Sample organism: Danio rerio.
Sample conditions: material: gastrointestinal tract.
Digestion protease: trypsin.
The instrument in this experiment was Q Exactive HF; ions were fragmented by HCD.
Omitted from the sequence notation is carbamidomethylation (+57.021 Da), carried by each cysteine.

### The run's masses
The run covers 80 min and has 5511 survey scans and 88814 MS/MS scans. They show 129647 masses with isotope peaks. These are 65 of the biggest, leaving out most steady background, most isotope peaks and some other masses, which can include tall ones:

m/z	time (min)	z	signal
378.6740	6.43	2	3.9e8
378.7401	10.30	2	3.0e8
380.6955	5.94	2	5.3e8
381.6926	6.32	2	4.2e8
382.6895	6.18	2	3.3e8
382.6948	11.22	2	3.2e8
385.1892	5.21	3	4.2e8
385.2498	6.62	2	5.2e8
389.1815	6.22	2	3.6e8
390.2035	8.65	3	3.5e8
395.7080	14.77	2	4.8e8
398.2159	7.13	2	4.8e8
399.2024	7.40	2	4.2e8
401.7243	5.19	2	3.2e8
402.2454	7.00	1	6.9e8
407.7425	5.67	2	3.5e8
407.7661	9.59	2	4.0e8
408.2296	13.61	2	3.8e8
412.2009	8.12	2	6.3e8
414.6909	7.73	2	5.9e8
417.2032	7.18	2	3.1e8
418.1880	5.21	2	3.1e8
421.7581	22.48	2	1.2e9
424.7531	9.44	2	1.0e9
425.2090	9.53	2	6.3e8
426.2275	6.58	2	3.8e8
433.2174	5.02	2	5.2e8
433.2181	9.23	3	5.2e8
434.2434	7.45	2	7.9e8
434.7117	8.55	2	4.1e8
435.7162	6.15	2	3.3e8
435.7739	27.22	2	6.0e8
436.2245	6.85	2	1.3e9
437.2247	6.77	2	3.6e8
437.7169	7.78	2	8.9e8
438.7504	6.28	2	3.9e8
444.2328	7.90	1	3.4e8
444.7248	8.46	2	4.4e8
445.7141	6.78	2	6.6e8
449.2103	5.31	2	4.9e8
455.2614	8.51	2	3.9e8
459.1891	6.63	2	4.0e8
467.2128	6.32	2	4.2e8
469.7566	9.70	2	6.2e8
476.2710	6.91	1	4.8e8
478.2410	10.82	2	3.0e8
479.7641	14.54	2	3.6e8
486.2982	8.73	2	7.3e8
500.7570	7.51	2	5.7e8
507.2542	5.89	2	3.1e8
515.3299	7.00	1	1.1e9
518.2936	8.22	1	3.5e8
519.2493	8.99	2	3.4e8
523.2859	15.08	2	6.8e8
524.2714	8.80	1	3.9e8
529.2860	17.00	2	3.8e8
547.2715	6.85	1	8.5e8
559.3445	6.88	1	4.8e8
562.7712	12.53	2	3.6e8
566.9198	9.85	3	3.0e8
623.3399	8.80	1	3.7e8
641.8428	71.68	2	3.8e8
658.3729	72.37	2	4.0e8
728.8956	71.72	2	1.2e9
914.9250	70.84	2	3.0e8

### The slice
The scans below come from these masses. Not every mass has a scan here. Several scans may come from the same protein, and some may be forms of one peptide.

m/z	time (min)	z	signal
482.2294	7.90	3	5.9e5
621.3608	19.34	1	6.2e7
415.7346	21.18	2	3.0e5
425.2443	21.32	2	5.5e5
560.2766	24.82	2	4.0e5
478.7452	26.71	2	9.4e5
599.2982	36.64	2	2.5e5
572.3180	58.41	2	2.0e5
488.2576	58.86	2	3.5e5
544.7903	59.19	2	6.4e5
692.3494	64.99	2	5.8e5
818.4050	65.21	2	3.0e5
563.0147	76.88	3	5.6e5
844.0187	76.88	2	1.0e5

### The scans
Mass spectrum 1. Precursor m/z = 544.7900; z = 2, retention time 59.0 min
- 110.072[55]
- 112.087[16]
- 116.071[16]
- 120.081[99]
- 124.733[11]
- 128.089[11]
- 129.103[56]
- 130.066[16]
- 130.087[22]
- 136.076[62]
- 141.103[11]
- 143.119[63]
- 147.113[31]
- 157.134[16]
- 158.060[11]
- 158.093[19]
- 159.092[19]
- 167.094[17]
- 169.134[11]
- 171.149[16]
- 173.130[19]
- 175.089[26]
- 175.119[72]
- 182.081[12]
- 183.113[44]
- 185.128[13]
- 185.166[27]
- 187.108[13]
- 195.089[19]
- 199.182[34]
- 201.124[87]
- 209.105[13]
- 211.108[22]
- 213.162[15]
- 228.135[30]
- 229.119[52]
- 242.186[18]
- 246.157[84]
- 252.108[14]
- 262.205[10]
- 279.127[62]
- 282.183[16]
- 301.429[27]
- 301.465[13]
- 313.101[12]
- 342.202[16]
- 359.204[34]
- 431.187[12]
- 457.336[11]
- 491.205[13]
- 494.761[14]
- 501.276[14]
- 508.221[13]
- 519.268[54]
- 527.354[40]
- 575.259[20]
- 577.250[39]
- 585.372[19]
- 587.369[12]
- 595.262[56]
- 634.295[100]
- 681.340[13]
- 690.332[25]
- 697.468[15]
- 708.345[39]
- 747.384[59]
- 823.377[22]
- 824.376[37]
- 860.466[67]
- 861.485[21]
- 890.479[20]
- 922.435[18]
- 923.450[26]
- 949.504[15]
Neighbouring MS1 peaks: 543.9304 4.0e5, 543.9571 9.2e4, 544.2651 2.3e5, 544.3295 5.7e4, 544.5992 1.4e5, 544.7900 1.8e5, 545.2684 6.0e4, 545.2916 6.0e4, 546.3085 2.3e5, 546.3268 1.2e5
Ion assignments:
mz,ion
175.119,y1+ +R
519.268,y4+ +WAS
634.295,y5+ +D
747.384,y6+ +I
860.466,y7+ +L
229.119,b2+ +EV
342.202,b3+ +L
158.093,y1-NH3+
211.108,b2-H2O+
201.124,a2+
112.087,imm. R-NH3
159.092,imm. W
Leading candidate: EVLIDWASR
Probability correct: 0.85
Competing matches: -
Protein: Wolframin (wfs1b, A0ACD6B6V0)

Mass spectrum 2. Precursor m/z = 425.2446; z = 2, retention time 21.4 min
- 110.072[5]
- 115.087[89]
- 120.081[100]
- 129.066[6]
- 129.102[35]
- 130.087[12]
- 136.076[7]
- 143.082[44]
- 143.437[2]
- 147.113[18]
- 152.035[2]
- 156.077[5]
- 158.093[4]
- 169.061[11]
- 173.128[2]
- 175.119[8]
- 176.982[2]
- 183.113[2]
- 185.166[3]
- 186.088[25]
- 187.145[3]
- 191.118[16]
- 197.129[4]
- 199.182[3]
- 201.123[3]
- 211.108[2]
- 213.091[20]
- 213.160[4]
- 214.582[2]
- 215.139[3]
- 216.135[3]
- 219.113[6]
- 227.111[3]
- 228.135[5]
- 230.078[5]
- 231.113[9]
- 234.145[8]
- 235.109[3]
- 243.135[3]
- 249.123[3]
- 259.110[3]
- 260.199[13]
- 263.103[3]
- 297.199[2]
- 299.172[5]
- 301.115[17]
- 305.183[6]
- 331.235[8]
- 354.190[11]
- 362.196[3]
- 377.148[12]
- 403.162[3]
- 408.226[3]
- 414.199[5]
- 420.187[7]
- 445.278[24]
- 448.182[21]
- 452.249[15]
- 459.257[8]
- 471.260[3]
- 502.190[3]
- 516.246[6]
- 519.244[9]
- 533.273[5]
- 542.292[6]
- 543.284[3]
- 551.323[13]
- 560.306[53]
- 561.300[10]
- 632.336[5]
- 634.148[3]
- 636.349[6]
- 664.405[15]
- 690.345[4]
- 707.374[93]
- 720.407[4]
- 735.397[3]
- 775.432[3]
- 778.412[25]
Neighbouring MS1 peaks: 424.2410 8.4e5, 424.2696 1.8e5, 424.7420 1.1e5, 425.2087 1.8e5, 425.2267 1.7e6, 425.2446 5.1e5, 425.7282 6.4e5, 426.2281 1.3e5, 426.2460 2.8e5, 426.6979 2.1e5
Ion assignments:
mz,ion
147.113,y1+ +K
234.145,y2+ +S
305.183,y3+ +A
452.249,y4+ +F
551.323,y5+ +V
664.405,y6+ +L
186.088,b2+ +GQ
299.172,b3+ +L
129.102,y1-H2O+
130.087,y1-NH3+
216.135,y2-H2O+
775.432,y7-NH3+
169.061,b2-NH3+
158.093,a2+
120.081,imm. F
Leading candidate: GQLVFASK
Probability correct: 0.99
Competing matches: -
Protein: Carnitine O-acetyltransferase b (cratb, A3KPZ2)
Another precursor seems to contribute: AAFDNALK (2+, m/z 425.23): b2+ 143.082, y2+ 260.199, y3+ 331.235, y4+ 445.278, y5+ 560.306, y6+ 707.374, y7+ 778.412

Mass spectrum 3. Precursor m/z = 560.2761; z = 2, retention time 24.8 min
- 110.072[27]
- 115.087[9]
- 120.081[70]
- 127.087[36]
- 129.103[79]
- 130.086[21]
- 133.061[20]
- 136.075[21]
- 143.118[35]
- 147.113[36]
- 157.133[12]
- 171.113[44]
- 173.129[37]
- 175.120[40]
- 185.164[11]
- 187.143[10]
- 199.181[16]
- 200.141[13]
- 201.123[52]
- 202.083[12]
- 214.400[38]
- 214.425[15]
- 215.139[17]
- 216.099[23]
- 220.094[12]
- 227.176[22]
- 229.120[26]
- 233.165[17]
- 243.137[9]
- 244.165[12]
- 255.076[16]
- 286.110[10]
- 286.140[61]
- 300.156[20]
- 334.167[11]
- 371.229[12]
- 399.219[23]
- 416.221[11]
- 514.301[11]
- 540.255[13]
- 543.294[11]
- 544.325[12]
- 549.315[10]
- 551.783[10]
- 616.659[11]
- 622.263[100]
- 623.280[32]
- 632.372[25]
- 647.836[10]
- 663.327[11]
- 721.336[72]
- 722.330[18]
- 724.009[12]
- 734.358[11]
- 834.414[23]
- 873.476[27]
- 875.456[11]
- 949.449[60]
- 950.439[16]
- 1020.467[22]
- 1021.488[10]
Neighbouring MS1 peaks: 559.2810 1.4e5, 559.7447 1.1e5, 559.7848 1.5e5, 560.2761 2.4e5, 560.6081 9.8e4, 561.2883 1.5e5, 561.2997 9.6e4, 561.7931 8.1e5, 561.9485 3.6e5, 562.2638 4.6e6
Ion assignments:
mz,ion
175.120,y1+ +R
622.263,y5+
721.336,y6+ +V
834.414,y7+ +L
949.449,y8+ +D
1020.467,y9+ +A
171.113,b2+ +VA
286.140,b3+ +D
399.219,b4+ +L
143.118,a2+
371.229,a4+
300.156,ADL internal
Leading candidate: VADLVSEACR
Probability correct: 0.99
Competing matches: -
Protein: Galactokinase (galk1, Q5XJU9)

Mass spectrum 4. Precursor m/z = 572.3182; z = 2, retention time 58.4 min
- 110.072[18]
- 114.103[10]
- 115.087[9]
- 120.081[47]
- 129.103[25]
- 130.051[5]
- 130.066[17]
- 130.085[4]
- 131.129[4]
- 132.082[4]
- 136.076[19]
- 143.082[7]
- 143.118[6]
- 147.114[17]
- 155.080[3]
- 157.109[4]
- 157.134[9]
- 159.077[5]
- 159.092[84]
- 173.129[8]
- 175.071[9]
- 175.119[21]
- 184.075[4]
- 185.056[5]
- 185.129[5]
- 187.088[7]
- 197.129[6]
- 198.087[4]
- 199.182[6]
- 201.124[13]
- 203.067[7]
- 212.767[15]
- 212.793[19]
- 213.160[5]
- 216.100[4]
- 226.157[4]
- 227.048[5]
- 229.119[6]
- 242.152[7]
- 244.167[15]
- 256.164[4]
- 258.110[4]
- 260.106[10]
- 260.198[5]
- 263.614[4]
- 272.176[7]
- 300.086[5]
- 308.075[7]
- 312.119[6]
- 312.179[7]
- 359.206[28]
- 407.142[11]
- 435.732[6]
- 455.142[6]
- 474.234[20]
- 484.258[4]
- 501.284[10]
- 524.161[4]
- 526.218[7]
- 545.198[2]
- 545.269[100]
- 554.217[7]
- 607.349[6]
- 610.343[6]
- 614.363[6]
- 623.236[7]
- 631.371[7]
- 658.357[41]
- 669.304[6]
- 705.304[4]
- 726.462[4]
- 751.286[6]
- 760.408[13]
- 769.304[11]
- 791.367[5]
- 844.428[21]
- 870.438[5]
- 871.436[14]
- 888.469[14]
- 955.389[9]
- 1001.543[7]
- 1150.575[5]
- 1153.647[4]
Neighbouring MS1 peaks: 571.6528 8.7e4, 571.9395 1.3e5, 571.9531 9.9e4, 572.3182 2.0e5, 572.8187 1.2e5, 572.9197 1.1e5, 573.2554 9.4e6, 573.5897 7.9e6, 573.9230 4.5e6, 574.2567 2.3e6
Ion assignments:
mz,ion
147.114,y1+ +K
260.198,y2+ +L
631.371,y5+ +LEE
760.408,y6+ +E
888.469,y7+ +Q
1001.543,y8+ +L
501.284,y8++
143.082,b2+ +AA
256.164,b3+ +L
129.103,y1-H2O+
130.085,y1-NH3+
871.436,y7-NH3+
435.732,y7-H2O++
115.087,a2+
Leading candidate: AALQELEELK
Probability correct: 0.85
Competing matches: -
Protein: Cell division cycle protein 27 homolog isoform X1 (cdc27, A0AC58ICN3)

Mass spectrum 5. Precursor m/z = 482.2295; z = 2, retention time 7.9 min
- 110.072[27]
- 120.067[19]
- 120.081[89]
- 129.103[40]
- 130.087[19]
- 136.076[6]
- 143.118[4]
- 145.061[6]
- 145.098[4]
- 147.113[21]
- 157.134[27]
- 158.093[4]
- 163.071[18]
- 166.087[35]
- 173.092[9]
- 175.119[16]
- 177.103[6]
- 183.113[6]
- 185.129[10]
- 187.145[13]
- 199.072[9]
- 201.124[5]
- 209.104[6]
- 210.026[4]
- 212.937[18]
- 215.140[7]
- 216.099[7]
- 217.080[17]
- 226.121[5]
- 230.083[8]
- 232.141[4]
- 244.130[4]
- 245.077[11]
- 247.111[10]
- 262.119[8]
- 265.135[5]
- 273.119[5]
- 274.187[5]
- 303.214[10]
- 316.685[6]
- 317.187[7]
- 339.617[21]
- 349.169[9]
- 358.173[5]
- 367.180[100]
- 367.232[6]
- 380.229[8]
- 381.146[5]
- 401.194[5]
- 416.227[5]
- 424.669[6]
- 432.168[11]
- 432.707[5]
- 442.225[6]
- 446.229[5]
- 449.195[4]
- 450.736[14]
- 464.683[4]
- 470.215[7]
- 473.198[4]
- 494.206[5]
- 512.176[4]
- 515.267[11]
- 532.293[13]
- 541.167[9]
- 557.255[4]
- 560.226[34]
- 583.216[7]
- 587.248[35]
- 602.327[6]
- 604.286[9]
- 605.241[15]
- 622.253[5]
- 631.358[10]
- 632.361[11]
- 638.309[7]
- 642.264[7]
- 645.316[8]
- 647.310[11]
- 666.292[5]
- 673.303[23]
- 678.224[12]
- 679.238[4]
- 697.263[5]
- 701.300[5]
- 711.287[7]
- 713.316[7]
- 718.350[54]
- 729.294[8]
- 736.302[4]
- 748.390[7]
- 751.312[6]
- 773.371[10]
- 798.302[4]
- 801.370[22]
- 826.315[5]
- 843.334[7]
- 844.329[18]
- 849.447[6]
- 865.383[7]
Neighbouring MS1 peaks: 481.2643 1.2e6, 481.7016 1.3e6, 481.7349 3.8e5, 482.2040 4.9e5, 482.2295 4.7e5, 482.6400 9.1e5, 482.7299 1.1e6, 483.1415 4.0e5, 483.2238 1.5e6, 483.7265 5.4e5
Ion assignments: none made
Leading candidate: unknown

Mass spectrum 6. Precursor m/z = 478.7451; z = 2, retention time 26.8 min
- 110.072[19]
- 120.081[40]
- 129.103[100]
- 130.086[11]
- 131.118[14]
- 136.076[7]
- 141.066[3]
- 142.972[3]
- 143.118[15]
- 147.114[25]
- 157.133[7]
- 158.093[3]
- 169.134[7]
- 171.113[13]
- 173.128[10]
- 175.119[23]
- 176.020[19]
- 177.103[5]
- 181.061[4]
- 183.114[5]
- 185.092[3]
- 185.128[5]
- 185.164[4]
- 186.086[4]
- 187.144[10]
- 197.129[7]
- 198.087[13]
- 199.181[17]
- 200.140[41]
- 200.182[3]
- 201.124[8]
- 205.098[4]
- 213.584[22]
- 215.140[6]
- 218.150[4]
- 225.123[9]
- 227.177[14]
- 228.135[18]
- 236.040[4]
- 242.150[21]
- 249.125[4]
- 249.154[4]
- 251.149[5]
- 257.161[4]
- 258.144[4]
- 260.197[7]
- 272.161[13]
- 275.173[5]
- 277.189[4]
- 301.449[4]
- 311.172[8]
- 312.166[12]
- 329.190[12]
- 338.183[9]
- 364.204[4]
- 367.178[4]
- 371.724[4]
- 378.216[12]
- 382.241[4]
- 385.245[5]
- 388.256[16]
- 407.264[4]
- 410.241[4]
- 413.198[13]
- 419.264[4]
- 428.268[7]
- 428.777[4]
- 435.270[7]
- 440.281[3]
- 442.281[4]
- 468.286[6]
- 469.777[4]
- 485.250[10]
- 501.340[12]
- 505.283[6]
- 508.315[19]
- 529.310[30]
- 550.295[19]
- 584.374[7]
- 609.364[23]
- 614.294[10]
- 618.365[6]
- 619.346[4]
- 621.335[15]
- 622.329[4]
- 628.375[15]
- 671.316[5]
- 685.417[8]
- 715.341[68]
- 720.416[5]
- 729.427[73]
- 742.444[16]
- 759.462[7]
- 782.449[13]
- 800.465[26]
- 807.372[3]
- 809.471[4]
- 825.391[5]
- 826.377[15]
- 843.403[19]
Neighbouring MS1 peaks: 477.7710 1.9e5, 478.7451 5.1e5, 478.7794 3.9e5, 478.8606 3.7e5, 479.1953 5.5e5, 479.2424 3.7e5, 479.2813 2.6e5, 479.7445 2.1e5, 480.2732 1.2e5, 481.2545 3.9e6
Ion assignments:
mz,ion
175.119,y1+ +R
338.183,y2+ +Y
485.250,y3+ +F
614.294,y4+ +E
715.341,y5+ +T
843.403,y6+ +Q
242.150,b2+ +IQ
158.093,y1-NH3+
825.391,y6-H2O+
826.377,y6-NH3+
413.198,y6-H2O++
225.123,b2-NH3+
120.081,imm. F
136.076,imm. Y
Leading candidate: IQTEFYR
Probability correct: 0.99
Competing matches: -
Protein: Beta-mannosidase (manba, Q7ZVY7)

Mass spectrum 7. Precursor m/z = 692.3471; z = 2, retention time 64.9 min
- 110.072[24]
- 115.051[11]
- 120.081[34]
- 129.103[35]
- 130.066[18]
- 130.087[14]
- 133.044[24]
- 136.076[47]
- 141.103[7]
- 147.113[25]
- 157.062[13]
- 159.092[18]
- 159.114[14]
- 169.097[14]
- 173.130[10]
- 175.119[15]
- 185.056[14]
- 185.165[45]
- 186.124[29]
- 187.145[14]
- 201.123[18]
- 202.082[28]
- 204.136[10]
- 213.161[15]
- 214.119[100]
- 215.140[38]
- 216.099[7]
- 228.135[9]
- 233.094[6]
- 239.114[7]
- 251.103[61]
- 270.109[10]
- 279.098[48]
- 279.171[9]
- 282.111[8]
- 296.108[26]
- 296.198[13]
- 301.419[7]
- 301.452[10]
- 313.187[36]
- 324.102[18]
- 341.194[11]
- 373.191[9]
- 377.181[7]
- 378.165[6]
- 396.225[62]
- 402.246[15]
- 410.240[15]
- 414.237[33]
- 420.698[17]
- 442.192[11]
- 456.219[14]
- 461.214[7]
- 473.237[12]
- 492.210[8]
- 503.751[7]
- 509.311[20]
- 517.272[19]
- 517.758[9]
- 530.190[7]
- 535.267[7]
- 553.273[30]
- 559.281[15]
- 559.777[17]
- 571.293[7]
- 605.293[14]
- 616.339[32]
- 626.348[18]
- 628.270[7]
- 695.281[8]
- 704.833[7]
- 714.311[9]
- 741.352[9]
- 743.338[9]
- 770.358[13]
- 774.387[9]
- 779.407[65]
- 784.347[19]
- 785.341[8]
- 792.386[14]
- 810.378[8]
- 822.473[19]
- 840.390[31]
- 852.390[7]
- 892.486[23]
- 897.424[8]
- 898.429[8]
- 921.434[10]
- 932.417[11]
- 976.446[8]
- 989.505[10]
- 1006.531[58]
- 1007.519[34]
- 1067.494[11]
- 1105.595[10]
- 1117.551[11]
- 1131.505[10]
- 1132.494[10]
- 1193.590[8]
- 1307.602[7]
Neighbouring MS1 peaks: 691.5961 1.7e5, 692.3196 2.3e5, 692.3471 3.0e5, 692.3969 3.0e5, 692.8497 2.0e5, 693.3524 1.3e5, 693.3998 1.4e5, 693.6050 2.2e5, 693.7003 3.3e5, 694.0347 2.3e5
Ion assignments:
mz,ion
175.119,y1+ +R
402.246,y3+ +NI
517.272,y4+ +D
616.339,y5+ +V
779.407,y6+ +Y
892.486,y7+ +L
1006.531,y8+ +N
1105.595,y9+ +V
279.098,b2+ +DY
378.165,b3+ +V
492.210,b4+ +N
605.293,b5+ +L
989.505,y8-NH3+
251.103,a2+
377.181,YVN internal
136.076,imm. Y
Leading candidate: DYVNLYVDNIR
Probability correct: 0.99
Competing matches: -
Protein: Beta-mannosidase (manba, Q7ZVY7)

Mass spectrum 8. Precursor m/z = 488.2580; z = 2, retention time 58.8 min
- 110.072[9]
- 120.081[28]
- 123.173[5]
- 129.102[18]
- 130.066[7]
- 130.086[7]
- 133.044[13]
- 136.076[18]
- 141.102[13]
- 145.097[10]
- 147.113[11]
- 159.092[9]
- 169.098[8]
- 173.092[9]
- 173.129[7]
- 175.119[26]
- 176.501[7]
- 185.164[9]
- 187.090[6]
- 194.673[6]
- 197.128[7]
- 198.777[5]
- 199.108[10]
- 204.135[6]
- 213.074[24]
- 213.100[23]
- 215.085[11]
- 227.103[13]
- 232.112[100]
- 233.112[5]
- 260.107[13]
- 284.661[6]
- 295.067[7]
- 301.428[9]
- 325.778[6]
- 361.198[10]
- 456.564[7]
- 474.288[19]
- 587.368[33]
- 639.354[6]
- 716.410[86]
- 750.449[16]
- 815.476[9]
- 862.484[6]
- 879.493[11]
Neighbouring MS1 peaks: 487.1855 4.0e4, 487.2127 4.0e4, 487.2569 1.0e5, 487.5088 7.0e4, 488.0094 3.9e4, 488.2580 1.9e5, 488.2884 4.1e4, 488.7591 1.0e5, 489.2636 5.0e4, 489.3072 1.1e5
Ion assignments:
mz,ion
175.119,y1+ +R
361.198,y2+ +W
474.288,y3+ +L
587.368,y4+ +L
716.410,y5+ +E
815.476,y6+ +V
260.107,b2+ +CV
133.044,a1+
232.112,a2+
159.092,imm. W
Leading candidate: CVELLWR
Probability correct: 0.99
Competing matches: -
Protein: Dolichyldiphosphatase (dolpp1, Q5XJT5)

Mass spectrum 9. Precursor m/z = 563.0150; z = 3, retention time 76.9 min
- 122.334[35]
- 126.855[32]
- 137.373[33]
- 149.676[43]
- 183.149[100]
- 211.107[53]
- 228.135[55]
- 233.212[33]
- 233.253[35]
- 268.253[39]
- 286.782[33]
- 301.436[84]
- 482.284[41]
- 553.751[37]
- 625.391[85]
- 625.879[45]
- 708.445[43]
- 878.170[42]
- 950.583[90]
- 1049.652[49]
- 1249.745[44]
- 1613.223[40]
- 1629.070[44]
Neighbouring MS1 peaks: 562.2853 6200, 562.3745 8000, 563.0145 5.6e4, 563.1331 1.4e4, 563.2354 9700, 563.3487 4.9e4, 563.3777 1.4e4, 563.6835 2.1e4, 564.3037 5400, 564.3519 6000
Ion assignments:
mz,ion
482.284,y4+
708.445,y6+ +IL
950.583,y8+ +EI
1049.652,y9+ +V
1249.745,y11+ +SL
625.391,y11++
228.135,b2+ +IN
211.107,b2-NH3+
Leading candidate: INPLSLVEIILHVAR
Probability correct: 0.90
Competing matches: -
Protein: 26S proteasome non-ATPase regulatory subunit 13 (psmd13, Q7ZU69)

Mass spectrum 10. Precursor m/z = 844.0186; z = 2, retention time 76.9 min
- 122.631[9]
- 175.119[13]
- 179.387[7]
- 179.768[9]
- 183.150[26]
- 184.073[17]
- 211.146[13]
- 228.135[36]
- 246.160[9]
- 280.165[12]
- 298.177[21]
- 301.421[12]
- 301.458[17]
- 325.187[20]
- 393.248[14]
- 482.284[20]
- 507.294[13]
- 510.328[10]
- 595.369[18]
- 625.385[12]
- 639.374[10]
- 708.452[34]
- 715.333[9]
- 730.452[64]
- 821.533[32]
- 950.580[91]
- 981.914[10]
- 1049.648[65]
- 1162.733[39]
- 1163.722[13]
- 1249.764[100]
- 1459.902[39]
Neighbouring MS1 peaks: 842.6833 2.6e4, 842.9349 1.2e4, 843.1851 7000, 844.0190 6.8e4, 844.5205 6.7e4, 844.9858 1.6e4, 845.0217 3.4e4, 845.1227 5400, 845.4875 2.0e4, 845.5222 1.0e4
Same neutral mass as scan 9, in a different charge state and at about the same time. The peaks in common include scan 9's b2+, y4+, y6+, y8+, y9+, y11+ and y11++.
Ion assignments:
mz,ion
175.119,y1+ +R
246.160,y2+ +A
482.284,y4+ +HV
595.369,y5+ +L
708.452,y6+ +I
821.533,y7+ +I
950.580,y8+ +E
1049.648,y9+ +V
1162.733,y10+ +L
1249.764,y11+ +S
625.385,y11++
1459.902,y13+ +PL
730.452,y13++
228.135,b2+ +IN
325.187,b3+ +P
507.294,b5-H2O+
183.150,PL-CO internal
211.146,PL internal
280.165,PLS-H2O internal
298.177,PLS internal
510.328,PLSLV internal
639.374,PLSLVE internal
Leading candidate: INPLSLVEIILHVAR
Probability correct: 0.99
Competing matches: -
Protein: 26S proteasome non-ATPase regulatory subunit 13 (psmd13, Q7ZU69)

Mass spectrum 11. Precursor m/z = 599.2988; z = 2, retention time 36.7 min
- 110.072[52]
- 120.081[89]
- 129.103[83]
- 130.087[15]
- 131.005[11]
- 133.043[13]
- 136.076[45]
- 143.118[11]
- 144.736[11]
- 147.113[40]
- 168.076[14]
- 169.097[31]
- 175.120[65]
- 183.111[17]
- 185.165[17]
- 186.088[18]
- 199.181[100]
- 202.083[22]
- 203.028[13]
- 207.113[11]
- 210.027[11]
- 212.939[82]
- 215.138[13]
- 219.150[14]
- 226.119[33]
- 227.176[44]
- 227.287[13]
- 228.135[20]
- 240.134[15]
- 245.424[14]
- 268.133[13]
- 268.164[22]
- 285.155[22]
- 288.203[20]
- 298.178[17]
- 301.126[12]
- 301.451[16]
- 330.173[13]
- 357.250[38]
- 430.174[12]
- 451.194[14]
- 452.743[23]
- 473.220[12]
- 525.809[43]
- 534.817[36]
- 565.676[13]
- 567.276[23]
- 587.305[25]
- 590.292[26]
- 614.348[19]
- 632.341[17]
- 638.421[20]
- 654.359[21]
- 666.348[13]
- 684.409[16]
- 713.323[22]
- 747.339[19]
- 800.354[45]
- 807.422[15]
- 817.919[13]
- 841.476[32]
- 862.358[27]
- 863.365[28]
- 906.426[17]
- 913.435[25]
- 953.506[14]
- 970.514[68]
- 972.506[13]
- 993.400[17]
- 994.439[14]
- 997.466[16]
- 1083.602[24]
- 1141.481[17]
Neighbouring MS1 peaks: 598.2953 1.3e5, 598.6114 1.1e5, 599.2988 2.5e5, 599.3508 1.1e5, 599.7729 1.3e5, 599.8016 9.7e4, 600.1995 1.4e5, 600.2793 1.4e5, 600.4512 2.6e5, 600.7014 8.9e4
Ion assignments:
mz,ion
175.120,y1+ +R
713.323,y5+
800.354,y6+ +S
913.435,y7+ +I
186.088,b2+ +QG
285.155,b3+ +V
168.076,b2-H2O+
268.133,b3-NH3+
590.292,parent-H2O++
136.076,imm. Y
Leading candidate: QGVISDPYYR
Probability correct: 0.75
Competing matches: -
Protein: Beta-mannosidase (manba, Q7ZVY7), if the peptide is right

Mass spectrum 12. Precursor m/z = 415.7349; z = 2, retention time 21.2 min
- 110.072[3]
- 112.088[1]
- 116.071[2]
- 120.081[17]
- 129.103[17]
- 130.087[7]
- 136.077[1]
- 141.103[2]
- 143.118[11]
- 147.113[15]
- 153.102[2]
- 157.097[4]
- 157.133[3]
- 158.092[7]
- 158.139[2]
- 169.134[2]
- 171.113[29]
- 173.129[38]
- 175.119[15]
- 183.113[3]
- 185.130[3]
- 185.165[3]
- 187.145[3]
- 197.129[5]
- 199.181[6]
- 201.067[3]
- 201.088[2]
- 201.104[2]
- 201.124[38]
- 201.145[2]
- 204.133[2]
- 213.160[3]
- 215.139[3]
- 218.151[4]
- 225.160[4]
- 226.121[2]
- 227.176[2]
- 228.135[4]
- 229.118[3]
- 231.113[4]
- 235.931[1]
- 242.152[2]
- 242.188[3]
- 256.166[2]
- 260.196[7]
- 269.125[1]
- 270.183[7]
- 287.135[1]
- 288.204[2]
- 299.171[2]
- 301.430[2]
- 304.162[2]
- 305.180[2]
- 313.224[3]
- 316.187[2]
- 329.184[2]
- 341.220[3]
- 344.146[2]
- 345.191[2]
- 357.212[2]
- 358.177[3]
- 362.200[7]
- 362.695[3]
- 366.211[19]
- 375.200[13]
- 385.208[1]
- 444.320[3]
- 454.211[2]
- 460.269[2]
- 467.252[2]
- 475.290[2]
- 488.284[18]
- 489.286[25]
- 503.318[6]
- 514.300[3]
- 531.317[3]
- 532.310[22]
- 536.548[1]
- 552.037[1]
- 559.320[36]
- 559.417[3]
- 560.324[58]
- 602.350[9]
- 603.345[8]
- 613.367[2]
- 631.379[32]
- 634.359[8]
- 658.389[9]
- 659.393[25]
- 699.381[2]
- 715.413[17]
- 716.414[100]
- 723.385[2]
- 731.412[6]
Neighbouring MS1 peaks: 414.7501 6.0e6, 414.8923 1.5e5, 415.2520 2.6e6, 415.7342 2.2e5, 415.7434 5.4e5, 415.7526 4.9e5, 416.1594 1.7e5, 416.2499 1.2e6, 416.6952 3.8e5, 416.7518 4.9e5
Ion assignments: none made
Leading candidate: not identified
A peptide near this m/z would explain some peaks: SLVGLGGTK (2+, m/z 416.25): y1+ 147.113, b2+ 201.124, y3+ 305.180, b4+ 357.212, y5+ 475.290, y6+ 532.310, y7+ 631.379

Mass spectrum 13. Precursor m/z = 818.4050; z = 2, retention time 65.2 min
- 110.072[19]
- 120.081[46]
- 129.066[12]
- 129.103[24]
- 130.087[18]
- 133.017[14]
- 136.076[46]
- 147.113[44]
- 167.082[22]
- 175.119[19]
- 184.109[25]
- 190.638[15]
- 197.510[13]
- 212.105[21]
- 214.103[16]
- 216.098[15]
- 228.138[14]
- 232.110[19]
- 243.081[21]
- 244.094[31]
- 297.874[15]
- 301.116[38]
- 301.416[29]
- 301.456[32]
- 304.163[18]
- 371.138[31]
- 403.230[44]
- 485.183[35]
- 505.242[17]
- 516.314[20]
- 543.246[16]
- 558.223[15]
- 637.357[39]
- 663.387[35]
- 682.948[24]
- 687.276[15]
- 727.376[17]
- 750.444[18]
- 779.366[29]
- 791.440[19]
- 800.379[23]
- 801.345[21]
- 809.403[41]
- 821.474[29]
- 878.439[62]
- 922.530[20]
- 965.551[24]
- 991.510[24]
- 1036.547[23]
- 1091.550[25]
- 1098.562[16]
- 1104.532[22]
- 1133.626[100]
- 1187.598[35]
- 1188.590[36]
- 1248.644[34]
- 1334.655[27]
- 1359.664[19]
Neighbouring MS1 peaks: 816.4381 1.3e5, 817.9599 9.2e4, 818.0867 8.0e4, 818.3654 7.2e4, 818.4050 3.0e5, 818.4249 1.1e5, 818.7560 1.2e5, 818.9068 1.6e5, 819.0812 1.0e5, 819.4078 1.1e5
Ion assignments:
mz,ion
147.113,y1+ +K
637.357,y5+
750.444,y6+ +I
821.474,y7+ +A
922.530,y8+ +T
1133.626,y10+ +PN
1248.644,y11+ +D
129.103,y1-H2O+
130.087,y1-NH3+
1359.664,y12-NH3+
243.081,b2-NH3+
371.138,b3-NH3+
485.183,b4-H2O+
232.110,a2+
809.403,parent-H2O++
120.081,imm. F
Leading candidate: QMQDPNTAITFLEK
Probability correct: 0.99
Competing matches: -
Protein: 26S proteasome non-ATPase regulatory subunit 13 (psmd13, Q7ZU69)

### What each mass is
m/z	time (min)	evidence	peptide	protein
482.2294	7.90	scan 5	unassigned	-
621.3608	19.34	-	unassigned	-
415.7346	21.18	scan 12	unassigned	-
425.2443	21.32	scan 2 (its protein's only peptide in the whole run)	GQLVFASK	cratb (rests on one peptide)
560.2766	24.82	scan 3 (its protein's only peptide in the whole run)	VADLVSEACR	galk1 (rests on one peptide)
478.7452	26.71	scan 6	IQTEFYR	manba
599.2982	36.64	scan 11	QGVISDPYYR (uncertain)	manba, if the peptide is right
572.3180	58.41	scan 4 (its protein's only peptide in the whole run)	AALQELEELK	cdc27 (rests on one peptide)
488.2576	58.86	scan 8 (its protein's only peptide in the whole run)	CVELLWR	dolpp1 (rests on one peptide)
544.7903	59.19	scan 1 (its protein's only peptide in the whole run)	EVLIDWASR	wfs1b (rests on one peptide)
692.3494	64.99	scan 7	DYVNLYVDNIR	manba
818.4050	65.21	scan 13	QMQDPNTAITFLEK	psmd13
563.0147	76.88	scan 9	INPLSLVEIILHVAR	psmd13
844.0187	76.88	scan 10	INPLSLVEIILHVAR	psmd13

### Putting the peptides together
- Scans 6 and 7: 2 peptides of Beta-mannosidase (manba, Q7ZVY7). These scans cover residues 499-509 and 651-657 of its 901 residues. Scan 11 may belong here too.
- Scans 9, 10 and 13: 2 peptides of 26S proteasome non-ATPase regulatory subunit 13 (psmd13, Q7ZU69). These scans cover residues 73-101 of its 378 residues.